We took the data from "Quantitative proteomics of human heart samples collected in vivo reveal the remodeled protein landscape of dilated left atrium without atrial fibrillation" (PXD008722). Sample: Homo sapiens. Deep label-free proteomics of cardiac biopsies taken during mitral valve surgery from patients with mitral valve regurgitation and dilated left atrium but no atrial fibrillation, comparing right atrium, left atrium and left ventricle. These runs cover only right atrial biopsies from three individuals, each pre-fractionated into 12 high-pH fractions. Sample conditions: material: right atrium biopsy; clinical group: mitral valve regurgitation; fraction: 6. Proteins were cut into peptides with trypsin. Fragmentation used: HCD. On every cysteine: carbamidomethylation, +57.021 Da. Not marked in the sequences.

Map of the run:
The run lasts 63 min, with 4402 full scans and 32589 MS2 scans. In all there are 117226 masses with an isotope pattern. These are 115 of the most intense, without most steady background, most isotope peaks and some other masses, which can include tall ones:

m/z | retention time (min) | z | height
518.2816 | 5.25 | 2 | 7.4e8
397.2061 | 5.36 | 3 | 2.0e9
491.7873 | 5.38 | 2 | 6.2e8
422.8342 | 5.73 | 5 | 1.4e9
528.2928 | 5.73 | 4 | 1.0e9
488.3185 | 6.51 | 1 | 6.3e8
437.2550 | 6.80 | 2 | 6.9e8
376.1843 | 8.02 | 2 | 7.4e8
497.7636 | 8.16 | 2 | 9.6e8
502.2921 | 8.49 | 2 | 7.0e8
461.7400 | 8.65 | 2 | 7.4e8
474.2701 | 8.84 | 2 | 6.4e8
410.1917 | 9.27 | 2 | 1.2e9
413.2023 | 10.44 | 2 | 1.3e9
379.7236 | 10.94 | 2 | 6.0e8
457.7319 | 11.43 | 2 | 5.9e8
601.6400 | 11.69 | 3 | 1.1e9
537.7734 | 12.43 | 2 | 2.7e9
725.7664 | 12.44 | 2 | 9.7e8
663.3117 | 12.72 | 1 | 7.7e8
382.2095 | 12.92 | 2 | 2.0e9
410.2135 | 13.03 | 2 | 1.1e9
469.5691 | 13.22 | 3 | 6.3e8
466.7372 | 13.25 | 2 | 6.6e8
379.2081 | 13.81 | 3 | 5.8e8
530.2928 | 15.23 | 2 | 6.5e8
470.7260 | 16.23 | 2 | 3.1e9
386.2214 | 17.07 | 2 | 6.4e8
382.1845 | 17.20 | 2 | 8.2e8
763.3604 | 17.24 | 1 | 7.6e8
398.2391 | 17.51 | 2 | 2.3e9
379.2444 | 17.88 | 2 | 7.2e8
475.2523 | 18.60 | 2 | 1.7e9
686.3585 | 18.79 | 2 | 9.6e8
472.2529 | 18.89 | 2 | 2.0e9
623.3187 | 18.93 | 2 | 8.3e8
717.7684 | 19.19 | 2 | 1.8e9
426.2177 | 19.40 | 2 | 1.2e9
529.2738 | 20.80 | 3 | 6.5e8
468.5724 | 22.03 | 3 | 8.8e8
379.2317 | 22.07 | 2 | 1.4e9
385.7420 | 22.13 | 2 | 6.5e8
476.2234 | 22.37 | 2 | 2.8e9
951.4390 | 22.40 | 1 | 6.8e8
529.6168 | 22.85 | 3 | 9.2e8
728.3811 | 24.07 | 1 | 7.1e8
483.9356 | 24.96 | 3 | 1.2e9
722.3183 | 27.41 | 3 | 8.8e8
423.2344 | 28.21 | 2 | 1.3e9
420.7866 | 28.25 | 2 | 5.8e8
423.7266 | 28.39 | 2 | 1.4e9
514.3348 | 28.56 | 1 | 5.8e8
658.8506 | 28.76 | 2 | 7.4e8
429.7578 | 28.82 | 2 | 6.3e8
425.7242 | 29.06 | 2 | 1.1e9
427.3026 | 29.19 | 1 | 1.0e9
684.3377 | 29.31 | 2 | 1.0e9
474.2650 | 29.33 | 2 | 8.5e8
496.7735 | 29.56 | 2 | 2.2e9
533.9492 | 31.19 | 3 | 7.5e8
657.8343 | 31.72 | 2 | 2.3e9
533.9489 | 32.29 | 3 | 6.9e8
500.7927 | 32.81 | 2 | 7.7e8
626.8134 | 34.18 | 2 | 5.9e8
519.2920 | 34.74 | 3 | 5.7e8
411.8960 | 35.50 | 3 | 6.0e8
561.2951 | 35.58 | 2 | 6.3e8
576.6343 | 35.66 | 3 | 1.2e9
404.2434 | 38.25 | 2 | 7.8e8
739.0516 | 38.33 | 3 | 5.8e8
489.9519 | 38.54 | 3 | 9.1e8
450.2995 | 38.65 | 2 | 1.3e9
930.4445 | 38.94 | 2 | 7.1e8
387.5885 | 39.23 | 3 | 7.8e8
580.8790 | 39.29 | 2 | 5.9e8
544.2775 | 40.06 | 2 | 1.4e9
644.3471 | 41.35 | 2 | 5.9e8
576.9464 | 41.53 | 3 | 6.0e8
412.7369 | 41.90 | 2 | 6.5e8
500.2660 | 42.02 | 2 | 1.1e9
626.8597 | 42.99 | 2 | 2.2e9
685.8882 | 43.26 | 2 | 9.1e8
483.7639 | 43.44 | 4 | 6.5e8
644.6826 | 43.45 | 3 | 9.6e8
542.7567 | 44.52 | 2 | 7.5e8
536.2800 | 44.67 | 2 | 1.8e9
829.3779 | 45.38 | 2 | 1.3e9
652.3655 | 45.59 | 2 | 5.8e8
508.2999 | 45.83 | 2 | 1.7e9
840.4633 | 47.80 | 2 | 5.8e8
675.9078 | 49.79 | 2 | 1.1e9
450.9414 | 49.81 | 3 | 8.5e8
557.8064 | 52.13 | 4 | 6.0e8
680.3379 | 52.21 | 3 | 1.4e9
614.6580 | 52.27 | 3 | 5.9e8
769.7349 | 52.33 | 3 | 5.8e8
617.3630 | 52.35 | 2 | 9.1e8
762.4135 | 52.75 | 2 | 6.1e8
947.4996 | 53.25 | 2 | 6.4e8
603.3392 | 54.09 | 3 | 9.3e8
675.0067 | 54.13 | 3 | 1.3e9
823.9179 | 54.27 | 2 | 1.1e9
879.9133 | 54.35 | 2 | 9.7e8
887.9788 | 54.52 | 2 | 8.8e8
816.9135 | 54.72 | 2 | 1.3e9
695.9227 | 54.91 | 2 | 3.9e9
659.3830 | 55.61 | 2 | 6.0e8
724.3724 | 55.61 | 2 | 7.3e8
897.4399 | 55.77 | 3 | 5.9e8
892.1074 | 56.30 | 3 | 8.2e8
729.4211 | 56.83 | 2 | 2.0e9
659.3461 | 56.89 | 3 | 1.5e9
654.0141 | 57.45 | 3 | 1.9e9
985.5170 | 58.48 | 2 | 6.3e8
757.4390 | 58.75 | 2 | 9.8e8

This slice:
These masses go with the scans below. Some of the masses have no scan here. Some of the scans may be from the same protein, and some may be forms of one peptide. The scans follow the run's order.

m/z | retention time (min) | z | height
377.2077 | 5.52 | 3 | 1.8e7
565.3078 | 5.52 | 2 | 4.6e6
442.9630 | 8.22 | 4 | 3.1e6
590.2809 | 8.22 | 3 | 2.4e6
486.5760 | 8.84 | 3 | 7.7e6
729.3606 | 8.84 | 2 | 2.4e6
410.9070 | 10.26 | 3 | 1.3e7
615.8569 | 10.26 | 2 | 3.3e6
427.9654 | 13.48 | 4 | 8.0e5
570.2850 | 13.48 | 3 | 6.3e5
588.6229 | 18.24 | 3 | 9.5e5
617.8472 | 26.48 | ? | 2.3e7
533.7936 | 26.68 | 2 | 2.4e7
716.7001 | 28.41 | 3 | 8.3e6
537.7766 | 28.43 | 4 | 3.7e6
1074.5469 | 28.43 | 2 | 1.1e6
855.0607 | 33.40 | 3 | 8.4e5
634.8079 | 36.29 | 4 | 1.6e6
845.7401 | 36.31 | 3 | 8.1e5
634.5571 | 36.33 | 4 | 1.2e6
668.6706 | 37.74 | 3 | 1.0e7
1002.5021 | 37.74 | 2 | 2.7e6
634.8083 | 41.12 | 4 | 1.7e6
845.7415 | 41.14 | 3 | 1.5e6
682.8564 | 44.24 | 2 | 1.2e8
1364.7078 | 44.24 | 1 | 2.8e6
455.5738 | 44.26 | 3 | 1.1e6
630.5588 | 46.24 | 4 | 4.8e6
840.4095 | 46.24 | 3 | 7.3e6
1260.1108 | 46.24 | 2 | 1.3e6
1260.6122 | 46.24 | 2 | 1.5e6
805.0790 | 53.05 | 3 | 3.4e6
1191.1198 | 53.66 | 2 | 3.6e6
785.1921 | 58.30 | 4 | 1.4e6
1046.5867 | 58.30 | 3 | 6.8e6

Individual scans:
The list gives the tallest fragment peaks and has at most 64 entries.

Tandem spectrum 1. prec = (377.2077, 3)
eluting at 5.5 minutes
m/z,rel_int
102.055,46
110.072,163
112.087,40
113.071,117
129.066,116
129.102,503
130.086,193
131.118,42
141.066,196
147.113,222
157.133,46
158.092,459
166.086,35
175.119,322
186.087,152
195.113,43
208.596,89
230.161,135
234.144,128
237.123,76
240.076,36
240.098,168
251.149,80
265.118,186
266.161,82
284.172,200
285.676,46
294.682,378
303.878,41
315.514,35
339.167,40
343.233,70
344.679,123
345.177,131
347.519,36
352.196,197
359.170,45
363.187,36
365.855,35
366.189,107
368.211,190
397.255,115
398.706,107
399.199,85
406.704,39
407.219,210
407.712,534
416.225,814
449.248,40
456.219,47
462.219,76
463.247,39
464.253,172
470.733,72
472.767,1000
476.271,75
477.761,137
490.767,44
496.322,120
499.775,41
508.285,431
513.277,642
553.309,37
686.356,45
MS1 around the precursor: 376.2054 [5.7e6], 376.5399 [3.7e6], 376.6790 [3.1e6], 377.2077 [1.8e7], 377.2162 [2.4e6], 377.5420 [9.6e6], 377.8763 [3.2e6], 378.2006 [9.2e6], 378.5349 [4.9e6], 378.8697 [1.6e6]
Marked peaks: imm E 102.06, imm R-NH3 112.09, a2 158.09, y1 175.12, b2 186.09, y3^2 230.16, y4-H2O^2 285.68, y4^2 294.68, y7^3 315.51, y5^2 352.20, y6-H2O^2 407.22, y6-NH3^2 407.71, y6^2 416.23, y7-NH3^2 464.25, y7^2 472.77, y8-NH3^2 499.78, y8^2 508.29, y5-NH3 686.36
Candidate sequences:
* NALQDEKRR - confident

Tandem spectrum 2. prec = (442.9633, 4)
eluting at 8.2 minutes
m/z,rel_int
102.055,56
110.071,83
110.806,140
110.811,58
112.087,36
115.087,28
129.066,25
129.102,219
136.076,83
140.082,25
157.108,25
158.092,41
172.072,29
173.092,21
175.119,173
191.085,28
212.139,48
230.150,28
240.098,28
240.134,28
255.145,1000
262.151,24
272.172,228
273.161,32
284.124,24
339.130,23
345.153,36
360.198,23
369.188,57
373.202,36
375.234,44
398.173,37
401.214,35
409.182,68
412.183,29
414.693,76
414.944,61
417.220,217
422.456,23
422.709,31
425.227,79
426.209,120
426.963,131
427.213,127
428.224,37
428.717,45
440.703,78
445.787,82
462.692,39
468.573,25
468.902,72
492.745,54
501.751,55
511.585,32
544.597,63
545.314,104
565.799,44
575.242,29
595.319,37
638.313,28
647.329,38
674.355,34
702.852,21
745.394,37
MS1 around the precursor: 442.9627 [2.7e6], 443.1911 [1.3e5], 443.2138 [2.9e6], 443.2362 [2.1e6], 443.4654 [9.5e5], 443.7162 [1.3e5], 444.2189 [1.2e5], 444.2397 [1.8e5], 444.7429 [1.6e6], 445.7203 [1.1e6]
Marked peaks: imm E 102.06, imm R-NH3 112.09, imm Y 136.08, y1-H2O 157.11, y1-NH3 158.09, y1 175.12, a2 191.09, y5^2 273.16, b3-CH4SO 284.12, y3 360.20, y7^2 373.20, b4-CH4SO 412.18, y4 417.22, parent-CH4SO^4 426.96, parent-CH4SO^4 M+1 427.21, y8-H2O^2 428.22, y8-NH3^2 428.72, y9-H2O^2 492.75, y9^2 501.75, y5 545.31, y10^2 565.80, b5-CH4SO 575.24, y11^2 647.33, y6 674.36, y12-NH3^2 702.85, y7 745.39
Candidate sequences:
* M(+15.99)AEQYKEQAEKGNAR - confident

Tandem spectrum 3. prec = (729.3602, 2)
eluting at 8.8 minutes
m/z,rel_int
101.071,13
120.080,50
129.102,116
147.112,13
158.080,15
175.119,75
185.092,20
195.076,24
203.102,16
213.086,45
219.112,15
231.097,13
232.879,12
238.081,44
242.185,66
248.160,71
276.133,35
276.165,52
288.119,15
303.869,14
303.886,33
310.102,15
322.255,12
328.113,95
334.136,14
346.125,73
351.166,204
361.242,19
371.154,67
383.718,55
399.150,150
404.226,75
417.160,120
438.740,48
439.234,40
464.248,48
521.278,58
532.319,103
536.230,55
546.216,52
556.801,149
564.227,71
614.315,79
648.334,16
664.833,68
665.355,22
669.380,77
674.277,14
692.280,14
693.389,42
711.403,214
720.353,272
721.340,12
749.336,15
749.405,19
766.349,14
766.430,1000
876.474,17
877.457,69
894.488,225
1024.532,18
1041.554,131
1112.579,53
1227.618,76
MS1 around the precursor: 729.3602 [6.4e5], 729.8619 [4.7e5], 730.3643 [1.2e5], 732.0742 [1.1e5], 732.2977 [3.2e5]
Marked peaks: imm Q 101.07, imm F 120.08, y1 175.12, a2 203.10, b2-H2O 213.09, int AF 219.11, b2 231.10, int FQ 276.13, y2 276.17, int TDA 288.12, b3-H2O 328.11, int DAF 334.14, b3 346.13, y6^2 383.72, b4-H2O 399.15, y3 404.23, b4 417.16, y7-H2O^2 438.74, y7-NH3^2 439.23, y8^2 521.28, y4 532.32, a5 536.23, b5-H2O 546.22, y9^2 556.80, b5 564.23, y10^2 614.32, y11^2 664.83, y5 669.38, b6-H2O 674.28, b6 692.28, parent-H2O^2 720.35, y6-NH3 749.41, y6 766.43, y7-H2O 876.47, y7-NH3 877.46, y7 894.49, y8-NH3 1024.53, y8 1041.55, y9 1112.58, y10 1227.62
Candidate sequences:
* ETDAFQPHKQTR - confident

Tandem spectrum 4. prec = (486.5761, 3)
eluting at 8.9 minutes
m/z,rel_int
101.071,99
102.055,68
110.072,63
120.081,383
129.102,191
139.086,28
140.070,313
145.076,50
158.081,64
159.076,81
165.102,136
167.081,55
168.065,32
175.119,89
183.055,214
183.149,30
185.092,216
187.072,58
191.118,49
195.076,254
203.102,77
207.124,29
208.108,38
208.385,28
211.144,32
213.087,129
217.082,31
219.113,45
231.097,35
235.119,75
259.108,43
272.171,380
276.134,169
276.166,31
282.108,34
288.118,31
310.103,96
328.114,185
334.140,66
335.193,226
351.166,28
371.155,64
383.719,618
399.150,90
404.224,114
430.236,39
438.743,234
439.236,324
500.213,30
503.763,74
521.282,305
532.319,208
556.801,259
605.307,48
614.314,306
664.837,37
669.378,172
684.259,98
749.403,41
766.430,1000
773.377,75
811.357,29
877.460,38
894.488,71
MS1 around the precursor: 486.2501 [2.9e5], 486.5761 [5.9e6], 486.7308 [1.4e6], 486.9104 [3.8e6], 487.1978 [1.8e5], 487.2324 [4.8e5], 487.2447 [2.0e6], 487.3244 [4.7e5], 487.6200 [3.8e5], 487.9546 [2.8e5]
Same neutral mass as scan 3, in a different charge state and at about the same time. Recurring here: scan 3's y5, y6, y6^2, y7, y8^2, y9^2, y10^2 and y11^2.
Marked peaks: imm Q 101.07, a1 102.06, imm H 110.07, imm F 120.08, int DA-CO 159.08, y1 175.12, int DA 187.07, int AF-CO 191.12, a2 203.10, int PH-CO 207.12, b2-H2O 213.09, int TD 217.08, int AF 219.11, b2 231.10, int PH 235.12, int FQ 276.13, y2 276.17, int TDA 288.12, b3-H2O 328.11, int DAF 334.14, y5^2 335.19, y6^2 383.72, b4-H2O 399.15, y3 404.22, y7-H2O^2 438.74, y7-NH3^2 439.24, y8^2 521.28, y4 532.32, y9^2 556.80, y10-H2O^2 605.31, y10^2 614.31, y11^2 664.84, y5 669.38, y6-NH3 749.40, y6 766.43, y7-NH3 877.46, y7 894.49
Candidate sequences:
* ETDAFQPHKQTR - confident

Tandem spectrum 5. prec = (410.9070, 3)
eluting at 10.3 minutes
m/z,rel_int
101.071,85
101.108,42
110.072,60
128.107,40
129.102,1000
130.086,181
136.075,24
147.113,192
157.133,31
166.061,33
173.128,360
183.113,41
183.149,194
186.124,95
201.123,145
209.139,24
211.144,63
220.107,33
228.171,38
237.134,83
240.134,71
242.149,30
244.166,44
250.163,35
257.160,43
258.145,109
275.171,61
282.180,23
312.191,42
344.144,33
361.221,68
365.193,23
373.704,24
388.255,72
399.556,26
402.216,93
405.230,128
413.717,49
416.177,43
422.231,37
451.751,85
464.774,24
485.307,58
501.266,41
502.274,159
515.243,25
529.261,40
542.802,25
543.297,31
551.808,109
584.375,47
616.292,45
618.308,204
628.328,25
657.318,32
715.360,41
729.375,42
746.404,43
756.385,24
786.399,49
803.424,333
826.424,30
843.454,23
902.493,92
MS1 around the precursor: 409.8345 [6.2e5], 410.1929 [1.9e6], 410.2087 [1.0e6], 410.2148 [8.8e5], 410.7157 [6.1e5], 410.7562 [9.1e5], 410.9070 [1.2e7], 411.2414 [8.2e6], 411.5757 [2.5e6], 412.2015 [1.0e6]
Marked peaks: imm Q 101.07, a1 101.11, y1-H2O 129.10, y1-NH3 130.09, y1 147.11, int VT-CO 173.13, int VT-H2O 183.11, int GK 186.12, int VT 201.12, b2-NH3 211.14, b2 228.17, int IQ 242.15, y2-H2O 257.16, y2-NH3 258.15, y2 275.17, b3-NH3 312.19, int DDI 344.14, y6-NH3^2 365.19, y6^2 373.70, y3 388.26, y7^2 402.22, parent-NH3^3 405.23, b8-NH3^2 413.72, int GKDD 416.18, b8^2 422.23, y8^2 451.75, b5 485.31, y9^2 502.27, b10^2 542.80, y10-NH3^2 543.30, y10^2 551.81, y5 618.31, y6-NH3 729.38, y6 746.40, y7-NH3 786.40, y7 803.42, b8-NH3 826.42, b8 843.45, y8 902.49
Candidate sequences:
* KVTVGKDDIQK - confident

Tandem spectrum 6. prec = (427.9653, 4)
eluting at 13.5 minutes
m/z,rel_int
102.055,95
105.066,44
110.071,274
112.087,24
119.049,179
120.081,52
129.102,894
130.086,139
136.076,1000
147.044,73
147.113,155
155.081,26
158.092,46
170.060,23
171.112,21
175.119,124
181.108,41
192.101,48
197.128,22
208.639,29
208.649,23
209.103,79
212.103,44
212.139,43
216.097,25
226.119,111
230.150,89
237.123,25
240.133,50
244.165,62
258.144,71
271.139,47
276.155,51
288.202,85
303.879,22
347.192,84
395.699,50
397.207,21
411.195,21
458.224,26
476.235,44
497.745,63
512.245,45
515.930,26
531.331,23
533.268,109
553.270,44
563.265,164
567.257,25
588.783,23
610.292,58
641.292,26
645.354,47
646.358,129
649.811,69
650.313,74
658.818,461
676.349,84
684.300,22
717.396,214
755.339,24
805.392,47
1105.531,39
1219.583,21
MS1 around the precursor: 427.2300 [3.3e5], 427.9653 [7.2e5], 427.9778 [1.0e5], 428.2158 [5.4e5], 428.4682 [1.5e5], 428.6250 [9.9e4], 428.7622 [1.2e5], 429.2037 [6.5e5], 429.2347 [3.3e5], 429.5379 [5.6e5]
Marked peaks: imm E 102.06, y1-H2O 129.10, y1-NH3 130.09, imm Y 136.08, y1 147.11, int PN 212.10, int TK-H2O 212.14, int TK 230.15, a2 237.12, y2-H2O 258.14, y2 276.16, y3 347.19, y4-H2O 458.22, y4 476.24, int PNGDK 512.25, y14^3 515.93, y10^2 553.27, y5 563.27, y11^2 610.29, int PNGDKE 641.29, y12-H2O^2 649.81, y12-H2O^2 M+1 650.31, y12^2 658.82, y6 676.35, y7 805.39, y10 1105.53, y11 1219.58
Candidate sequences:
* YTKPNGDKELSEAEK - confident

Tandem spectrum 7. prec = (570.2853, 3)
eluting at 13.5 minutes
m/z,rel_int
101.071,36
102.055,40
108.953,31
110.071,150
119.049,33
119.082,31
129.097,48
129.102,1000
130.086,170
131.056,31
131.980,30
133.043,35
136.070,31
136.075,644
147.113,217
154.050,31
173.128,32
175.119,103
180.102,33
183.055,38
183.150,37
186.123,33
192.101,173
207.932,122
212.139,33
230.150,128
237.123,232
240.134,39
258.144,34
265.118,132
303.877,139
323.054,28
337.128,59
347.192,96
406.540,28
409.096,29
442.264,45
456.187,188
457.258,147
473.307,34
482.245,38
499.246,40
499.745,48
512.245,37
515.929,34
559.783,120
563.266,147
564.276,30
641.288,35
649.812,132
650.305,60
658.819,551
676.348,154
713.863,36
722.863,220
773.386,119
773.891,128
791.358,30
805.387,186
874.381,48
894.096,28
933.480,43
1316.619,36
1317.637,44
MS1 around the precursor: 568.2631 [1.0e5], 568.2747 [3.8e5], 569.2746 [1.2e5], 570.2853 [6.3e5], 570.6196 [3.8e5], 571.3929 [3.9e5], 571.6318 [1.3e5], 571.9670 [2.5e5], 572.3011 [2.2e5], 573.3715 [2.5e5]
Same neutral mass as scan 6, at another charge and at about the same time. The peaks in common include that scan's y1, y3, y5, y6, y7, y12^2 and y14^3.
Marked peaks: imm E 102.06, y1-H2O 129.10, y1-NH3 130.09, imm Y 136.08, y1 147.11, int TK-H2O 212.14, int TK 230.15, a2 237.12, y2-H2O 258.14, b2 265.12, y3 347.19, y13^3 482.25, int PNGDK 512.25, y14^3 515.93, y5 563.27, parent-H2O^3 564.28, int PNGDKE 641.29, y12-H2O^2 649.81, y12-NH3^2 650.31, y12^2 658.82, y6 676.35, y13-H2O^2 713.86, y13^2 722.86, y14^2 773.39, y14^2 M+1 773.89, y7 805.39, y8 933.48, y12 1316.62
Candidate sequences:
* YTKPNGDKELSEAEK - confident

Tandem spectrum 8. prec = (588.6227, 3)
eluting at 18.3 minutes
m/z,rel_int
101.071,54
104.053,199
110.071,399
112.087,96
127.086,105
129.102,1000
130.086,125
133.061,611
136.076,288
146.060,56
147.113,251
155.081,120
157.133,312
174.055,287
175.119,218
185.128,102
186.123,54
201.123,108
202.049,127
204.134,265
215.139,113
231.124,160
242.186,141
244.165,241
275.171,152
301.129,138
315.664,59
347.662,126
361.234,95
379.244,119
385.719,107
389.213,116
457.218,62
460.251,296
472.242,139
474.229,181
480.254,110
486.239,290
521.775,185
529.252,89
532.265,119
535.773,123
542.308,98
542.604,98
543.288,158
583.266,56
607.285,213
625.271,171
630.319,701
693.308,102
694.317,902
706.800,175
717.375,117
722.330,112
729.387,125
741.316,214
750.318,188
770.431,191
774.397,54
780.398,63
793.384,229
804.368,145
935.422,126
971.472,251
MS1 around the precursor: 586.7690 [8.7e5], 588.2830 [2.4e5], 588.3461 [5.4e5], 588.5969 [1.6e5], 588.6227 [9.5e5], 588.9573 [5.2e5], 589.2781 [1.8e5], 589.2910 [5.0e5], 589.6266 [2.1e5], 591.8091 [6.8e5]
Marked peaks: imm M 104.05, imm H 110.07, y1-H2O 129.10, y1-NH3 130.09, imm Y 136.08, y1 147.11, y2-H2O 186.12, y2 204.13, b2 242.19, y3 275.17, y7-CH4SO^2 315.66, y7^2 347.66, b3-H2O 361.23, b3 379.24, y4 389.21, y5 460.25, b8^2 486.24, b9^2 535.77, b4 542.31, y6-CH4SO 543.29, y11^2 583.27, y6 607.29, y7-CH4SO 630.32, y13^2 693.31, y7 694.32, y8-CH4SO 729.39, y8 793.38, b8 971.47
Candidate sequences:
* LKHYGPGW(+31.99)VSM(+15.99)ANAGK - fairly confident

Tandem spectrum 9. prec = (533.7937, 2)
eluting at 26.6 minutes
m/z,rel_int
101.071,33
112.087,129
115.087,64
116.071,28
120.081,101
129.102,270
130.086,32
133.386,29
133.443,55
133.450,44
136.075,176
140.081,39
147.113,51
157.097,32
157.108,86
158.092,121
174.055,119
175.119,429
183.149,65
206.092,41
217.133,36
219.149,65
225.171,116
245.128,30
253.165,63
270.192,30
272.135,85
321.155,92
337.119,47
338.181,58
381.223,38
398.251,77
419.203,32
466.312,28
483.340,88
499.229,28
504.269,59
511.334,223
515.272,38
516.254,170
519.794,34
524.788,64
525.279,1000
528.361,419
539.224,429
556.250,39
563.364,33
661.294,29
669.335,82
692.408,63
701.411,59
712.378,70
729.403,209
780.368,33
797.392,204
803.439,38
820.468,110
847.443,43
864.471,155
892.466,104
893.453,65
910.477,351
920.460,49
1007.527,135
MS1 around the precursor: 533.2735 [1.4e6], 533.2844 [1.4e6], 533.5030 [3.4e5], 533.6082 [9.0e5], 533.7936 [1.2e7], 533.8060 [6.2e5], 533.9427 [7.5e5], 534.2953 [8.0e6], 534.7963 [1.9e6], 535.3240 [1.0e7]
Marked peaks: imm Q 101.07, imm R-NH3 112.09, imm Y 136.08, y1-H2O 157.11, y1-NH3 158.09, y1 175.12, b2-NH3 253.17, b2 270.19, y2-NH3 321.16, y2 338.18, b3-NH3 381.22, b3 398.25, a4 483.34, b4 511.33, parent-H2O^2 524.79, parent-NH3^2 525.28, y3-NH3 539.22, y3 556.25, y4 669.34, a5 701.41, b5-NH3 712.38, b5 729.40, y5-NH3 780.37, y5 797.39, a6 864.47, b6 892.47, y6-NH3 893.45, y6 910.48
Candidate sequences:
* RLQIW(+31.99)YR - fairly confident

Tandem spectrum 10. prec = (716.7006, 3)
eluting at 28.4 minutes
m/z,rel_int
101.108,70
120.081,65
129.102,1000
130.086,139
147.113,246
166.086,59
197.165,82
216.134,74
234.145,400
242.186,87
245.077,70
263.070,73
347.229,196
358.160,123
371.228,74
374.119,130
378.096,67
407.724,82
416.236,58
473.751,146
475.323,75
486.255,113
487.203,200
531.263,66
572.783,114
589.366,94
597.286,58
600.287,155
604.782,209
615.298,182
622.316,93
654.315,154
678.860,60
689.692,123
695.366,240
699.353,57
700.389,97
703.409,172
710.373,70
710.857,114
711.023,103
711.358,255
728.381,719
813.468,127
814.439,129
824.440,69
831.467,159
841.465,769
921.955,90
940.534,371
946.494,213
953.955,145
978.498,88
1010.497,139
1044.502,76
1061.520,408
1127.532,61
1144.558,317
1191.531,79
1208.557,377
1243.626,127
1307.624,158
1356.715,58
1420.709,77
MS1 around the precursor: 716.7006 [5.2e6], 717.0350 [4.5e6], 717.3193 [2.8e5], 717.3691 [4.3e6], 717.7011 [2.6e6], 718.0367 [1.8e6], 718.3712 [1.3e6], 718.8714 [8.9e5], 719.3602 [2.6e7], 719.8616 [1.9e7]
Marked peaks: a1 101.11, y1-H2O 129.10, y1-NH3 130.09, y1 147.11, y2-H2O 216.13, y2 234.15, b2 242.19, int ED 245.08, int M(+15.99)D 263.07, y3 347.23, int LED 358.16, b3 371.23, int EDE 374.12, int M(+15.99)DD 378.10, y7-NH3^2 407.72, y7^2 416.24, y8^2 473.75, y4 475.32, b4 486.26, int LEDE 487.20, y9^2 531.26, y10-CH4SO^2 572.78, y5 589.37, b5-H2O 597.29, y10^2 604.78, b5 615.30, y11-CH4SO^2 622.32, y11^2 654.32, y12-CH4SO^2 678.86, parent-CH4SO^3 695.37, a6 700.39, y6 703.41, b6-H2O 710.37, y12^2 710.86, parent-NH3^3 711.02, b6-NH3 711.36, b6 728.38, a7 813.47, y7-NH3 814.44, b7-NH3 824.44, y7 831.47, b7 841.47, y16-CH4SO^2 921.96, b8 940.53, y8 946.49, y16^2 953.96, y17-CH4SO^2 978.50, y17^2 1010.50, y9-NH3 1044.50, y9 1061.52, y10-CH4SO 1144.56, y10-NH3 1191.53, y10 1208.56, y11-CH4SO 1243.63, y11 1307.62, y12-CH4SO 1356.72, y12 1420.71
Candidate sequences:
* KLEDEILVM(+15.99)DDQNNKLSK - confident

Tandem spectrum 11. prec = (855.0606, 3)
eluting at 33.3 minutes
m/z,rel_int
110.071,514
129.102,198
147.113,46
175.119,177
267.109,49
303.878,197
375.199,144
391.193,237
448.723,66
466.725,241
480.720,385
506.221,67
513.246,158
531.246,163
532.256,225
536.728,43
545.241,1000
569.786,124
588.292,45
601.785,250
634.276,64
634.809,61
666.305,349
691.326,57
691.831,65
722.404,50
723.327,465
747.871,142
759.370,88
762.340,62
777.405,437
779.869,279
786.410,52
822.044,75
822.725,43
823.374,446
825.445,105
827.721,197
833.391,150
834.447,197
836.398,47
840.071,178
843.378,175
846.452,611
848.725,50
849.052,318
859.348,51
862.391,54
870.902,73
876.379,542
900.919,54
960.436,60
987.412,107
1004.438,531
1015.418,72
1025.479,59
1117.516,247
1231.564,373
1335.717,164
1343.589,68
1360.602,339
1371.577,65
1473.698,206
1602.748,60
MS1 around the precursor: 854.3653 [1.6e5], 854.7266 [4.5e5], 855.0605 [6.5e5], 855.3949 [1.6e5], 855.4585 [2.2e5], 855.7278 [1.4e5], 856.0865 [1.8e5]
Marked peaks: imm H 110.07, y1 175.12, int HE 267.11, y3 391.19, b7^2 480.72, y4 506.22, b4 532.26, b8-NH3^2 536.73, b8^2 545.24, b9^2 601.79, y5 634.28, b10^2 666.31, b11^2 723.33, y6 762.34, b12^2 779.87, b6 823.37, parent-CH4SO^3 833.39, parent-H2O^3 848.73, parent-NH3^3 849.05, y7-NH3 859.35, y7 876.38, b14^2 900.92, b7 960.44, y8-NH3 987.41, y8 1004.44, b8-CH4SO 1025.48, y9 1117.52, y10 1231.56, y11-NH3 1343.59, y11 1360.60, y12 1473.70
Candidate sequences:
* M(+15.99)RLDYQHEIENLQNQQDSER via the M+1 peak - confident

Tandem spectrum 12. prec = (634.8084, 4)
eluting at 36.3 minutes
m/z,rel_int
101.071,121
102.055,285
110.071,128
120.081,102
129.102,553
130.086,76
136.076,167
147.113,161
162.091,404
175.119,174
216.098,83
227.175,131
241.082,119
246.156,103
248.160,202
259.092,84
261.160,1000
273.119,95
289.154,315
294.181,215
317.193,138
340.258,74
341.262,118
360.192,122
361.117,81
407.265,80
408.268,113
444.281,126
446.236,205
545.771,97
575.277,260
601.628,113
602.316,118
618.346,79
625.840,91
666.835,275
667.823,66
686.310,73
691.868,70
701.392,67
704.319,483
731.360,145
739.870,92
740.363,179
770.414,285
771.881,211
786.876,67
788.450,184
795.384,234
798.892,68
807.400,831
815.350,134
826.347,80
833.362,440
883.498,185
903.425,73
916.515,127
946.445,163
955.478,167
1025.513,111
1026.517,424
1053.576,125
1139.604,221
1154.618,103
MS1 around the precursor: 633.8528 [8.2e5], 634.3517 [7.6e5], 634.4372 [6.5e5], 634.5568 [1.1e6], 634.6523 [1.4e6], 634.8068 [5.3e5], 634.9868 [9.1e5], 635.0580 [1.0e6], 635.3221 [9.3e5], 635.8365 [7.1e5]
Marked peaks: imm Q 101.07, imm E 102.06, b2^2 129.10, b3^3 130.09, y1 175.12, y2 246.16, y3 317.19, y4 446.24, b9^2 545.77, y5 575.28, b10^2 602.32, b11^2 666.84, y6-H2O 686.31, y6 704.32, b12^2 731.36, b13-NH3^2 786.88, b13^2 795.38, y7-H2O 815.35, y7 833.36, y8 946.45
Candidate sequences:
* KKMAQQM(+15.99)LDLEEQLEEEEAAR via the M+1 peak - tentative
* KKM(+15.99)AQQMLDLEEQLEEEEAAR via the M+1 peak - tentative

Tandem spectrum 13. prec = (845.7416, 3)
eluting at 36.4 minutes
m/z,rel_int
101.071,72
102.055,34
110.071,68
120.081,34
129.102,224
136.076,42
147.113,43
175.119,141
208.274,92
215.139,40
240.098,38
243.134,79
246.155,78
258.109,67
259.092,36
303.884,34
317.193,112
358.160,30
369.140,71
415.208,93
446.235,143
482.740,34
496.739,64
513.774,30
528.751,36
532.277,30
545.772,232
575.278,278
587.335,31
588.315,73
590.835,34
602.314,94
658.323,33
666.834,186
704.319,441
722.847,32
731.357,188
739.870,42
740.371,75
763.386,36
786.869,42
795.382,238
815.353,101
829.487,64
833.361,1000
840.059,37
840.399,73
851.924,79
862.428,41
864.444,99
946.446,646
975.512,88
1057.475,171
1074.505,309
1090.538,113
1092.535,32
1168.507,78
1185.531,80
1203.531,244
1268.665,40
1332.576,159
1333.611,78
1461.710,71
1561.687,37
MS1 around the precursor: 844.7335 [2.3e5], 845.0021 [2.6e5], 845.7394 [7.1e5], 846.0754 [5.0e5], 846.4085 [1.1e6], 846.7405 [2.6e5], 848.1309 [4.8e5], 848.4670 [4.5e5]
Marked peaks: imm Q 101.07, imm E 102.06, b2^2 129.10, y1 175.12, int LE-CO 215.14, int EQ-H2O 240.10, int LE 243.13, y2 246.16, int EQ 258.11, int EE 259.09, y3 317.19, int DLE 358.16, y4 446.24, y9-H2O^2 528.75, b9^2 545.77, y5 575.28, b5 587.34, b10^2 602.31, b11-NH3^2 658.32, b11^2 666.83, y6 704.32, b12-NH3^2 722.85, b12^2 731.36, b13-NH3^2 786.87, b13^2 795.38, y7-H2O 815.35, y7 833.36, parent-NH3^3 840.06, parent-NH3^3 M+1 840.40, b14^2 851.92, b7 862.43, y8 946.45, b8 975.51, y9-NH3 1057.48, y9 1074.51, b9 1090.54, y10-H2O 1185.53, b11-CH4SO 1268.67, b12 1461.71
Candidate sequences:
* KKMAQQM(+15.99)LDLEEQLEEEEAAR - fairly confident
* KKM(+15.99)AQQMLDLEEQLEEEEAAR - doubtful

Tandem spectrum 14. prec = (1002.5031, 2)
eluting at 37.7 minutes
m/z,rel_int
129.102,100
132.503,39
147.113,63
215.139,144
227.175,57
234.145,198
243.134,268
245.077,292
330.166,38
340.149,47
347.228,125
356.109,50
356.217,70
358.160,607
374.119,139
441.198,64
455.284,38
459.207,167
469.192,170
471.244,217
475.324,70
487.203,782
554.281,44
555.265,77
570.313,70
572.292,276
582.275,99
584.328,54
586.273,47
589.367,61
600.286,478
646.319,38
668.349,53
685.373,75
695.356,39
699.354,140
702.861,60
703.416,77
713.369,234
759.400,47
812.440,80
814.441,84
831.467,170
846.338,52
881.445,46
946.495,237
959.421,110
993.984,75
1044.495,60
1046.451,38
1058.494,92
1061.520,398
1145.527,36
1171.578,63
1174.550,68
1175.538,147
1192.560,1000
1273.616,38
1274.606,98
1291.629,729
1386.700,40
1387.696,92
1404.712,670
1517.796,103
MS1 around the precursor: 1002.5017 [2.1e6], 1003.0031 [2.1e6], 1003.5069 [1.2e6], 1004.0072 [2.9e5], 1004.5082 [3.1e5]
Compared with scan 10, the neutral mass is about 144.09 Da lighter. Shared peaks include scan 10's y1, y2, y3, y4, y5, y7, y8 and y9.
Marked peaks: y1-H2O 129.10, y1 147.11, a2 215.14, int IL 227.18, y2 234.15, b2 243.13, int ED 245.08, a3 330.17, b3-H2O 340.15, y3 347.23, int EDE-H2O 356.11, int EIL 356.22, b3 358.16, int EDE 374.12, int EILV 455.28, a4 459.21, b4-H2O 469.19, int DEIL 471.24, y4 475.32, b4 487.20, a5 572.29, b5-H2O 582.28, y5 589.37, b5 600.29, y11^2 646.32, a6 685.37, b6-H2O 695.36, y12^2 702.86, b6 713.37, y13^2 759.40, b7 812.44, y7-NH3 814.44, y7 831.47, y15^2 881.45, y8 946.50, parent-NH3^2 993.98, y9-NH3 1044.50, y9 1061.52, y10-H2O 1174.55, y10-NH3 1175.54, y10 1192.56, y11-H2O 1273.62, y11-NH3 1274.61, y11 1291.63, y12-H2O 1386.70, y12-NH3 1387.70, y12 1404.71, y13 1517.80
Candidate sequences:
* LEDEILVMDDQNNKLSK - confident

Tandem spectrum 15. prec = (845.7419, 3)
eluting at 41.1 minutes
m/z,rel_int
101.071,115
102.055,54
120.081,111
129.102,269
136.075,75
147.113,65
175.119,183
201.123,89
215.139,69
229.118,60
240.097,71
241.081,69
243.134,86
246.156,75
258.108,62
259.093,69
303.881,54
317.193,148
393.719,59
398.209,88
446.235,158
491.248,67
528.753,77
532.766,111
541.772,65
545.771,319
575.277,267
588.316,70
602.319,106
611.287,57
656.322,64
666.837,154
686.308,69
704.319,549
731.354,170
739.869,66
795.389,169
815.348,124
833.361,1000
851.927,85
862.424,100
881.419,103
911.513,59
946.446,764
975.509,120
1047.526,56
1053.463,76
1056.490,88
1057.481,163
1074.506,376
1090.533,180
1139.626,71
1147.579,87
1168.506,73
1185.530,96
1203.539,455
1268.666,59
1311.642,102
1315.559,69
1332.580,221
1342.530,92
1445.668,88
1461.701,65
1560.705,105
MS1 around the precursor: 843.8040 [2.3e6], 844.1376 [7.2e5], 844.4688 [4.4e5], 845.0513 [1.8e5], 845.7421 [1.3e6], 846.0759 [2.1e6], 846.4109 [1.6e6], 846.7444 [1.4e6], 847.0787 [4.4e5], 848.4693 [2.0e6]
The same precursor as scan 13, but 5 min later. A modification may sit on another residue here, which would move the fragments between the two sites. The peaks in common include scan 13's y2, y3, y4, y5, y6, y7, y8 and y9.
Marked peaks: imm Q 101.07, imm E 102.06, b2^2 129.10, y1 175.12, int LD-CO 201.12, int LE-CO 215.14, int LD 229.12, int EQ-H2O 240.10, int EE-H2O 241.08, int LE 243.13, y2 246.16, int EQ 258.11, int EE 259.09, y3 317.19, y4 446.24, y9-H2O^2 528.75, b9^2 545.77, y5 575.28, b10^2 602.32, b11^2 666.84, y6-H2O 686.31, y6 704.32, b12^2 731.35, b13^2 795.39, y7-H2O 815.35, y7 833.36, b14^2 851.93, b7 862.42, b8-CH4SO 911.51, y8 946.45, b8 975.51, y9-H2O 1056.49, y9-NH3 1057.48, y9 1074.51, b9 1090.53, b10-CH4SO 1139.63, y10-H2O 1185.53, y10 1203.54, b11-CH4SO 1268.67, y11-NH3 1315.56, y11 1332.58, y12 1445.67, b12 1461.70, y13 1560.71
Candidate sequences:
* KKM(+15.99)AQQMLDLEEQLEEEEAAR - tentative
* KKMAQQM(+15.99)LDLEEQLEEEEAAR - tentative

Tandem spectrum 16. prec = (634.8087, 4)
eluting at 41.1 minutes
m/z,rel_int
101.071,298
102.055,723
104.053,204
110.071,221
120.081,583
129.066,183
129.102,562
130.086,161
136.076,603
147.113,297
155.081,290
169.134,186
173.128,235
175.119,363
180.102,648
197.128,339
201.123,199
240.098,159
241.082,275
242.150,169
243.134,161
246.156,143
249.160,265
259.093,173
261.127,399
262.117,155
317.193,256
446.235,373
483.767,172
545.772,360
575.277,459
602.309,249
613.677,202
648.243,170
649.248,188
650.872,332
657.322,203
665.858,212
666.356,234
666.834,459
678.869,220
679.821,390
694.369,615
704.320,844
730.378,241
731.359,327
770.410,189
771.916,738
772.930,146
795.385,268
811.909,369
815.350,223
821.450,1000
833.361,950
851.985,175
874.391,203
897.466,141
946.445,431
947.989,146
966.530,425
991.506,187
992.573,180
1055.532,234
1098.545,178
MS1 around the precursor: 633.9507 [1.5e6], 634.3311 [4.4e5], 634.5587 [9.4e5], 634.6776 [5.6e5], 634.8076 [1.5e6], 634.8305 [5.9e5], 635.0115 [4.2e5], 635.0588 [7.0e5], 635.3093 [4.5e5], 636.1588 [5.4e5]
Marked peaks: imm Q 101.07, imm E 102.06, imm M 104.05, b2^2 129.10, b3^3 130.09, y1 175.12, y2 246.16, y3 317.19, y4 446.24, b9^2 545.77, y5 575.28, b10^2 602.31, b11^2 666.83, y6 704.32, b12^2 731.36, b13^2 795.39, y7-H2O 815.35, y7 833.36, y8 946.45
Candidate sequences:
* KKMAQQM(+15.99)LDLEEQLEEEEAAR via the M+1 peak - tentative
* KKM(+15.99)AQQMLDLEEQLEEEEAAR via the M+1 peak - tentative

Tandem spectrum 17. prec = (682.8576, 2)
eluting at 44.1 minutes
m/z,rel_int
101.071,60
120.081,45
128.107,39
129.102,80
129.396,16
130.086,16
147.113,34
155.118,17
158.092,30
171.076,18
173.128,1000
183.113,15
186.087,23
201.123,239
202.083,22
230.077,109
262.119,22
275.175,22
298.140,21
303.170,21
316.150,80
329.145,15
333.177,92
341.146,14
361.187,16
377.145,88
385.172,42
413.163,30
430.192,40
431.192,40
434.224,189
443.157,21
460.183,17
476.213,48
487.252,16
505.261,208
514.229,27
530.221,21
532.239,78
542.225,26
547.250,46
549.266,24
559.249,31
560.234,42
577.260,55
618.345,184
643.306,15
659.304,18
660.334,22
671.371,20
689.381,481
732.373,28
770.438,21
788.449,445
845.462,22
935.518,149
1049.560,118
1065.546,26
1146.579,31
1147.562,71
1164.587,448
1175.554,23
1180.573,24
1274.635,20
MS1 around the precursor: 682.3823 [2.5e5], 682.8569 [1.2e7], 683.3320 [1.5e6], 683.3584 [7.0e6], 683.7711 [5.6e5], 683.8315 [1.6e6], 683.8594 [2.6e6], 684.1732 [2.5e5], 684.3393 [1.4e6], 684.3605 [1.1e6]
Marked peaks: imm F 120.08, y1-H2O 129.10, y1-NH3 130.09, y1 147.11, a2 173.13, b2-H2O 183.11, b2 201.12, int DN-CO 202.08, int DN 230.08, int NF 262.12, b3-H2O 298.14, b3 316.15, int VDN 329.15, y3 333.18, int NFV 361.19, int DNF 377.15, b4-NH3 413.16, b4 430.19, y4 434.22, int VDNF 476.21, y5-H2O 487.25, y5 505.26, a5 549.27, b5-H2O 559.25, b5-NH3 560.23, b5 577.26, y6 618.35, b6-NH3 659.30, y7-H2O 671.37, y7 689.38, y8-H2O 770.44, y8 788.45, y9 935.52, y10 1049.56, y11-H2O 1146.58, y11-NH3 1147.56, y11 1164.59
Candidate sequences:
* TVDNFVALATGEK - confident
Looks chimeric with: NADGYIDLDELK, charge 2, m/z 683.33; its peaks: b2 186.09, y6 732.37, y7 845.46, y9 1065.55, y10 1180.57

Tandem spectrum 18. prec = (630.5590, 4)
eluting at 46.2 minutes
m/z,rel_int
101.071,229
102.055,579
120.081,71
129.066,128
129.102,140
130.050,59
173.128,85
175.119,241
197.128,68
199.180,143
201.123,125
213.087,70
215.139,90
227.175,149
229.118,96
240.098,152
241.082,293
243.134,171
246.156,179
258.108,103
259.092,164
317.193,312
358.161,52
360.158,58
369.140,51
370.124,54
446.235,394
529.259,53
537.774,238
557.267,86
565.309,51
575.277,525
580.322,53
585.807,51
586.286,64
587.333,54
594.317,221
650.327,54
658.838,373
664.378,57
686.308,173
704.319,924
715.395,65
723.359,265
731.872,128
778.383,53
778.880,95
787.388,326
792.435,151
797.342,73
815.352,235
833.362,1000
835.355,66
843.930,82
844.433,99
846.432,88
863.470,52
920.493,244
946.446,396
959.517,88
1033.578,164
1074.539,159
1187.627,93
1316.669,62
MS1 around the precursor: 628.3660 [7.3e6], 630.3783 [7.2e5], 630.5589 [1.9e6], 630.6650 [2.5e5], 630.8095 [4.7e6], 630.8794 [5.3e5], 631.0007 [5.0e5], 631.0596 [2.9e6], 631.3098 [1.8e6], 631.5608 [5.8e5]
Against scan 13, this peptide measures about 16.00 Da lighter. Shared peaks include scan 13's y1, y2, y3, y4, y5, y6, y7 and y8. Moved by the same mass, divided by the ion's charge: scan 13's b7 to 846.43, b8 to 959.52, b9 to 1074.54, b9^2 to 537.77, b10^2 to 594.32.
Marked peaks: imm Q 101.07, imm E 102.06, b2^2 129.10, y1 175.12, int LD-CO 201.12, int LE-CO 215.14, int LD 229.12, int EQ-H2O 240.10, int EE-H2O 241.08, int LE 243.13, y2 246.16, int EQ 258.11, int EE 259.09, y3 317.19, int DLE 358.16, int MLD 360.16, y4 446.24, b9-NH3^2 529.26, b9^2 537.77, y5-H2O 557.27, y5 575.28, b10-NH3^2 585.81, b5 587.33, b10^2 594.32, b11-NH3^2 650.33, b11^2 658.84, y6-H2O 686.31, y6 704.32, b6 715.40, b12^2 723.36, b13-H2O^2 778.38, b13-NH3^2 778.88, b13^2 787.39, y7-H2O 815.35, y7 833.36, b14^2 843.93, b14^2 M+1 844.43, b7 846.43, y8 946.45, b8 959.52, b9 1074.54, b10 1187.63, b11 1316.67
Candidate sequences:
* KKMAQQMLDLEEQLEEEEAAR - confident

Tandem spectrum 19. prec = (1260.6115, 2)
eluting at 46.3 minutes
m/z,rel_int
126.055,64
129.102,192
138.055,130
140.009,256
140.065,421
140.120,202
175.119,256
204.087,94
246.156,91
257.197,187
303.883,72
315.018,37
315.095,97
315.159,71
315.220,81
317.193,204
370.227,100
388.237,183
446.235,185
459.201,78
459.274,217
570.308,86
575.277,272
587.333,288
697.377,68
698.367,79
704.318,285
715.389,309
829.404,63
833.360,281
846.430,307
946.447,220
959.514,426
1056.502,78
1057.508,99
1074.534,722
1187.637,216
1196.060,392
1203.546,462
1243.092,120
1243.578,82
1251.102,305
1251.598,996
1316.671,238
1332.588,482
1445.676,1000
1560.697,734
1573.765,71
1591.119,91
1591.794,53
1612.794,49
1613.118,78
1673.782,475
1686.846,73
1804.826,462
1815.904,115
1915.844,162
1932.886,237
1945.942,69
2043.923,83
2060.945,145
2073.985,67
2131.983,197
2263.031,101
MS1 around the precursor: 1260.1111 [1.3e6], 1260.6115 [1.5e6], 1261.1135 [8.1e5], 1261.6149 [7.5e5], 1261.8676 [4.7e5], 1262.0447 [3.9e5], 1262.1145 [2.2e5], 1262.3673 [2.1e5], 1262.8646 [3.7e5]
Marked peaks: y1 175.12, y2 246.16, b2 257.20, y3 317.19, b3-H2O 370.23, b3 388.24, y4 446.24, int MAQQ 459.20, b4 459.27, b5-NH3 570.31, y5 575.28, b5 587.33, b6-H2O 697.38, b6-NH3 698.37, y6 704.32, b6 715.39, b7-NH3 829.40, y7 833.36, b7 846.43, y8 946.45, b8 959.51, y9-H2O 1056.50, b9-NH3 1057.51, b9 1074.53, b10 1187.64, y20^2 1196.06, y10 1203.55, parent-H2O^2 1251.10, parent-NH3^2 1251.60, b11 1316.67, y11 1332.59, y12 1445.68, y13 1560.70, b13 1573.77, y14 1673.78, b14 1686.85, y15 1804.83, b15 1815.90, y16-NH3 1915.84, y16 1932.89, y17-NH3 2043.92, y17 2060.95, b17 2073.99, y18 2131.98, y19 2263.03
Candidate sequences:
* KKMAQQMLDLEEQLEEEEAAR via the M+1 peak - confident

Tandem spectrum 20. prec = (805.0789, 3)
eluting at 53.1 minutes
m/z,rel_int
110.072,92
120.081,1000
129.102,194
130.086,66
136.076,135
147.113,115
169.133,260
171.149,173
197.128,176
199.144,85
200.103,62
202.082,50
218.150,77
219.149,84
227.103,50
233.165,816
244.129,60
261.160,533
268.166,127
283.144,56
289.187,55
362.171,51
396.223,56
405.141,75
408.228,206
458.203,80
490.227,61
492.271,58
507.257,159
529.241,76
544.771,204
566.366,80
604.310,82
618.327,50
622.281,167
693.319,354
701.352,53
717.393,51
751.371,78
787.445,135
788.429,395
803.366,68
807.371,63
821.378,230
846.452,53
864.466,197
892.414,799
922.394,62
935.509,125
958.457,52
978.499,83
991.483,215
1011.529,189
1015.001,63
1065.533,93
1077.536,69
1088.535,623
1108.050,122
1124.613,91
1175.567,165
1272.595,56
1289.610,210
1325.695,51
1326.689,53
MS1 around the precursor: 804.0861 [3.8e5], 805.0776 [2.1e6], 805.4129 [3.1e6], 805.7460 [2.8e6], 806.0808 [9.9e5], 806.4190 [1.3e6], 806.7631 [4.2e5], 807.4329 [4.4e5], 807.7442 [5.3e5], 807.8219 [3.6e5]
Marked peaks: imm F 120.08, y1-H2O 129.10, y1-NH3 130.09, y1 147.11, int PV-CO 169.13, int PV 197.13, int AQ 200.10, int NS 202.08, y2 218.15, a2 233.17, int DK 244.13, b2 261.16, int PVA 268.17, y3 289.19, int FVD 362.17, int PVAQ 396.22, int ADW(+31.99) 405.14, b3 408.23, y4-NH3 490.23, y4 507.26, y10^2 544.77, b5-H2O 604.31, y5 622.28, y6 693.32, y7-H2O 803.37, y7 821.38, b7-H2O 846.45, b7 864.47, y8 892.41, y9 991.48, b8 1011.53, y10 1088.54, b9 1124.61, y11 1175.57, y12-NH3 1272.60, y12 1289.61, b11 1325.70, b11 M+1 1326.69
Candidate sequences:
* FLFVDKNFINSPVAQADW(+31.99)AAK - fairly confident

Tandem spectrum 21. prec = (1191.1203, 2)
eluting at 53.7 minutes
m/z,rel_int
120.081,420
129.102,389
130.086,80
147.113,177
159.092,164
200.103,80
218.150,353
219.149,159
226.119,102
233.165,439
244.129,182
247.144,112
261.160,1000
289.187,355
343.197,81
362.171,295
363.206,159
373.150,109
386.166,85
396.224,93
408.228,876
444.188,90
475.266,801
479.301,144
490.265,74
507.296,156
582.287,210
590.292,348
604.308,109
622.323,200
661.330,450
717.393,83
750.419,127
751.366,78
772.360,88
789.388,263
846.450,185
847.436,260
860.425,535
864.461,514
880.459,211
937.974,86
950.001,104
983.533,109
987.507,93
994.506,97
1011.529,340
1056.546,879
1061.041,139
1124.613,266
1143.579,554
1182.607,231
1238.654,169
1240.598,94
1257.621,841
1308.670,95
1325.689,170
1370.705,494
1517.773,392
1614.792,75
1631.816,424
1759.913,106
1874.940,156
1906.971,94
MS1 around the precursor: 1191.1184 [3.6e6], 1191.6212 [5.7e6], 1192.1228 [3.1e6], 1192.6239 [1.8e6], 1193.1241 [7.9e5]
Compared with scan 20, the neutral mass is about 31.99 Da lighter. Shared peaks include that scan's b3, b7, b8, b9, b11, y1, y2 and y3. Moved by the same mass: scan 20's y4 to 475.27, y5 to 590.29, y6 to 661.33, y7 to 789.39, y8 to 860.43.
Marked peaks: imm F 120.08, y1-H2O 129.10, y1-NH3 130.09, y1 147.11, imm W 159.09, int AQ 200.10, y2 218.15, int FV-CO 219.15, a2 233.17, int DK 244.13, int FV 247.14, b2 261.16, y3 289.19, int VDK 343.20, int FVD 362.17, int ADW 373.15, int AQAD 386.17, int PVAQ 396.22, b3 408.23, int ADWA 444.19, y4 475.27, a4 479.30, int FVDK 490.27, b4 507.30, int PVAQAD 582.29, y5 590.29, b5-H2O 604.31, b5 622.32, y6 661.33, b6 750.42, y7-NH3 772.36, y7 789.39, b7-H2O 846.45, b7-NH3 847.44, y8 860.43, b7 864.46, y16^2 880.46, y17^2 937.97, a8 983.53, y18^2 987.51, b8-NH3 994.51, b8 1011.53, y10 1056.55, y19^2 1061.04, b9 1124.61, y11 1143.58, parent-NH3^2 1182.61, b10 1238.65, y12-NH3 1240.60, y12 1257.62, b11-NH3 1308.67, b11 1325.69, y13 1370.71, y14 1517.77, y15-NH3 1614.79, y15 1631.82, y16 1759.91, y17 1874.94, b17 1906.97
Candidate sequences:
* FLFVDKNFINSPVAQADWAAK - confident

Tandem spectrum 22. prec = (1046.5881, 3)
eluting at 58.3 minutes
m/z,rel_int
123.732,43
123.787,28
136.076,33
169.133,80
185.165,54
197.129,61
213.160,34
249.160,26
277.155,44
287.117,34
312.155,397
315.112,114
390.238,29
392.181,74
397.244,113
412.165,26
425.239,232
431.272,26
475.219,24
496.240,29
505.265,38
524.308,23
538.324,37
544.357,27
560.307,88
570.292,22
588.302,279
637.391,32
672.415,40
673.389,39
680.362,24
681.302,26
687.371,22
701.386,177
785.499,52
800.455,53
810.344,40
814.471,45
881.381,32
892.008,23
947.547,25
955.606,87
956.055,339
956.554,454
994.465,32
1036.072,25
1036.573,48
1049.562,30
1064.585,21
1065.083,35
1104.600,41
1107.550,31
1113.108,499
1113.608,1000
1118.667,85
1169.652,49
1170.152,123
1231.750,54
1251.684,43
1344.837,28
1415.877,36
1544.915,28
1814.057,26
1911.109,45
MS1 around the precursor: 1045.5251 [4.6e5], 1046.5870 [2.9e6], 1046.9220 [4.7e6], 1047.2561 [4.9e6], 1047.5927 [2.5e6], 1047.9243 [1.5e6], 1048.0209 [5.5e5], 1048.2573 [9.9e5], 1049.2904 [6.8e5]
Marked peaks: imm Y 136.08, a2 185.17, b2 213.16, int PVD 312.16, int PGC 315.11, int IYI 390.24, int DIY 392.18, int PGCP 412.17, int PVDI 425.24, y3 431.27, int PPTAE 496.24, int DIYI 505.27, b5 524.31, y4 544.36, int PVDIY 588.30, b6 637.39, y5 672.42, int PVDIYI 701.39, y6 785.50, b7 800.46, y17-NH3^2 947.55, y8 955.61, y17^2 956.06, y17^2 M+1 956.55, y18^2 1036.07, y18^2 M+1 1036.57, y19^2 1064.59, y19^2 M+1 1065.08, y20-NH3^2 1104.60, y20^2 1113.11, y20^2 M+1 1113.61, y9 1118.67, y21^2 1169.65, y21^2 M+1 1170.15, y10 1231.75, y11 1344.84, y12 1415.88, y13 1544.92, y16 1814.06, y17 1911.11
Candidate sequences:
* IVPVDIYIPGCPPTAEALLYGILQLQRK - confident

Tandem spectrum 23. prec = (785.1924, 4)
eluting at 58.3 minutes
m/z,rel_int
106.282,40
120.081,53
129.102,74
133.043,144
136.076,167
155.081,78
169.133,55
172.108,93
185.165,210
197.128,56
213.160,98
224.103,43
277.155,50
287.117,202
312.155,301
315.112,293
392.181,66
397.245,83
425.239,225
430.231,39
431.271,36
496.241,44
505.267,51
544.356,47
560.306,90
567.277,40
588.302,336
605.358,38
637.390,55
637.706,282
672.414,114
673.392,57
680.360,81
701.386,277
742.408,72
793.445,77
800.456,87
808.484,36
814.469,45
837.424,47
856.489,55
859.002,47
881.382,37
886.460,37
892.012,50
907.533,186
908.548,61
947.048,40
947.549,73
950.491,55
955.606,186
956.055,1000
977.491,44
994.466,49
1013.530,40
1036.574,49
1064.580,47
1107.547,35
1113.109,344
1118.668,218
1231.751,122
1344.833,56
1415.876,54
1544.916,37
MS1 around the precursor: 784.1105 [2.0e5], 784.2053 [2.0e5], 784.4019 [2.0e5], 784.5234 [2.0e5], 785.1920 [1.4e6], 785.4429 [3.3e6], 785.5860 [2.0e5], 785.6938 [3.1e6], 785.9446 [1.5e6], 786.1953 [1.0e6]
Same neutral mass as scan 22, at another charge and at about the same time. The peaks in common include scan 22's y9, y10, y11, y12, y13, y17^2, y19^2 and y20^2.
Marked peaks: y1-H2O 129.10, imm C(cam) 133.04, imm Y 136.08, int PG 155.08, int VP-CO 169.13, a2 185.17, int VP 197.13, b2 213.16, int IY 277.16, int PVD 312.16, int PGC 315.11, int DIY 392.18, int PVDI 425.24, y3 431.27, int PPTAE 496.24, int DIYI 505.27, y4 544.36, int PPTAEA 567.28, int PVDIY 588.30, y16^3 605.36, b6 637.39, y17^3 637.71, y5 672.41, int PVDIYI 701.39, y20^3 742.41, b7 800.46, y14^2 808.48, y15^2 859.00, y16^2 907.53, y17-H2O^2 947.05, y17-NH3^2 947.55, y8 955.61, y17^2 956.06, y19^2 1064.58, y20^2 1113.11, y9 1118.67, y10 1231.75, y11 1344.83, y12 1415.88, y13 1544.92
Candidate sequences:
* IVPVDIYIPGCPPTAEALLYGILQLQRK - confident

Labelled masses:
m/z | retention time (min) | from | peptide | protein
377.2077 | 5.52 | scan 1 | NALQDEKRR | MYH11
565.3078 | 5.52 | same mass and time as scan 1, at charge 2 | NALQDEKRR | MYH11
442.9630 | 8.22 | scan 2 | M(+15.99)AEQYKEQAEKGNAR | MYH11
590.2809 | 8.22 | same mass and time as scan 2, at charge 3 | M(+15.99)AEQYKEQAEKGNAR | MYH11
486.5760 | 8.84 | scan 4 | ETDAFQPHKQTR | NID1
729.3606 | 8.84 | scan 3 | ETDAFQPHKQTR | NID1
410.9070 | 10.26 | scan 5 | KVTVGKDDIQK | MYH11
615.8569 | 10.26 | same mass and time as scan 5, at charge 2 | KVTVGKDDIQK | MYH11
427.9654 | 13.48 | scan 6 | YTKPNGDKELSEAEK | OGA
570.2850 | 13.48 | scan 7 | YTKPNGDKELSEAEK | OGA
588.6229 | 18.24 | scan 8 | LKHYGPGW(+31.99)VSM(+15.99)ANAGK | PPIB
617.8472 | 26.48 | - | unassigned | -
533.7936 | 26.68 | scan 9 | RLQIW(+31.99)YR | NDUFS7
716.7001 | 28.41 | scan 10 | KLEDEILVM(+15.99)DDQNNKLSK | MYH11
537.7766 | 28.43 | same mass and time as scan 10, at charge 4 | KLEDEILVM(+15.99)DDQNNKLSK | MYH11
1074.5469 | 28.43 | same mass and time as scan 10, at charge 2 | KLEDEILVM(+15.99)DDQNNKLSK | MYH11
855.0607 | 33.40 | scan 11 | M(+15.99)RLDYQHEIENLQNQQDSER via the M+1 peak | CLIP1
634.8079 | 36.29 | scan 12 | KKMAQQM(+15.99)LDLEEQLEEEEAAR via the M+1 peak (site uncertain) | MYH11
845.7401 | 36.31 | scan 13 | KKMAQQM(+15.99)LDLEEQLEEEEAAR (site uncertain) | MYH11
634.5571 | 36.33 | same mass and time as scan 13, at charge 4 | KKMAQQM(+15.99)LDLEEQLEEEEAAR (site uncertain) | MYH11
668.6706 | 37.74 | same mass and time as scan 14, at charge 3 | LEDEILVMDDQNNKLSK | MYH11
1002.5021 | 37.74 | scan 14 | LEDEILVMDDQNNKLSK | MYH11
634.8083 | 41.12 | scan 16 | KKMAQQM(+15.99)LDLEEQLEEEEAAR via the M+1 peak (site uncertain) | MYH11
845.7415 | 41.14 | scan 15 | KKM(+15.99)AQQMLDLEEQLEEEEAAR (site uncertain) | MYH11
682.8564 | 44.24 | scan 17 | TVDNFVALATGEK | PPIB
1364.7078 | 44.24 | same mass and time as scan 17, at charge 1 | TVDNFVALATGEK | PPIB
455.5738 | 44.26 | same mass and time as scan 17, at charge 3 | TVDNFVALATGEK | PPIB
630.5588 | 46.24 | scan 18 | KKMAQQMLDLEEQLEEEEAAR | MYH11
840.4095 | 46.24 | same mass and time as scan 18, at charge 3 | KKMAQQMLDLEEQLEEEEAAR | MYH11
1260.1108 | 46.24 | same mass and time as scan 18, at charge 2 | KKMAQQMLDLEEQLEEEEAAR | MYH11
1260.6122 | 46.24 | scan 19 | KKMAQQMLDLEEQLEEEEAAR via the M+1 peak | MYH11
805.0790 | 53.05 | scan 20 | FLFVDKNFINSPVAQADW(+31.99)AAK | MYH11
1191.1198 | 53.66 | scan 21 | FLFVDKNFINSPVAQADWAAK | MYH11
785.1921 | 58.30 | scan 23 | IVPVDIYIPGCPPTAEALLYGILQLQRK | NDUFS7
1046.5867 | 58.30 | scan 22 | IVPVDIYIPGCPPTAEALLYGILQLQRK | NDUFS7

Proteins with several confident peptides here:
- Scans 1, 2, 5, 10, 12, 13, 14, 15, 16, 18, 19, 20 and 21: 7 peptides of Myosin-11 (MYH11, P35749). These scans cover residues 13-33, 68-78, 946-966, 982-999, 1725-1733 and 1864-1878 of its 1972 residues.
- Scans 8 and 17: 2 peptides of Peptidyl-prolyl cis-trans isomerase B (PPIB, P23284). These scans cover residues 72-84 and 130-145 of its 216 residues.
- Scans 9, 22 and 23: 2 peptides of NADH dehydrogenase [ubiquinone] iron-sulfur protein 7, mitochondrial (NDUFS7, O75251). These scans cover residues 173-200 and 206-212 of its 213 residues.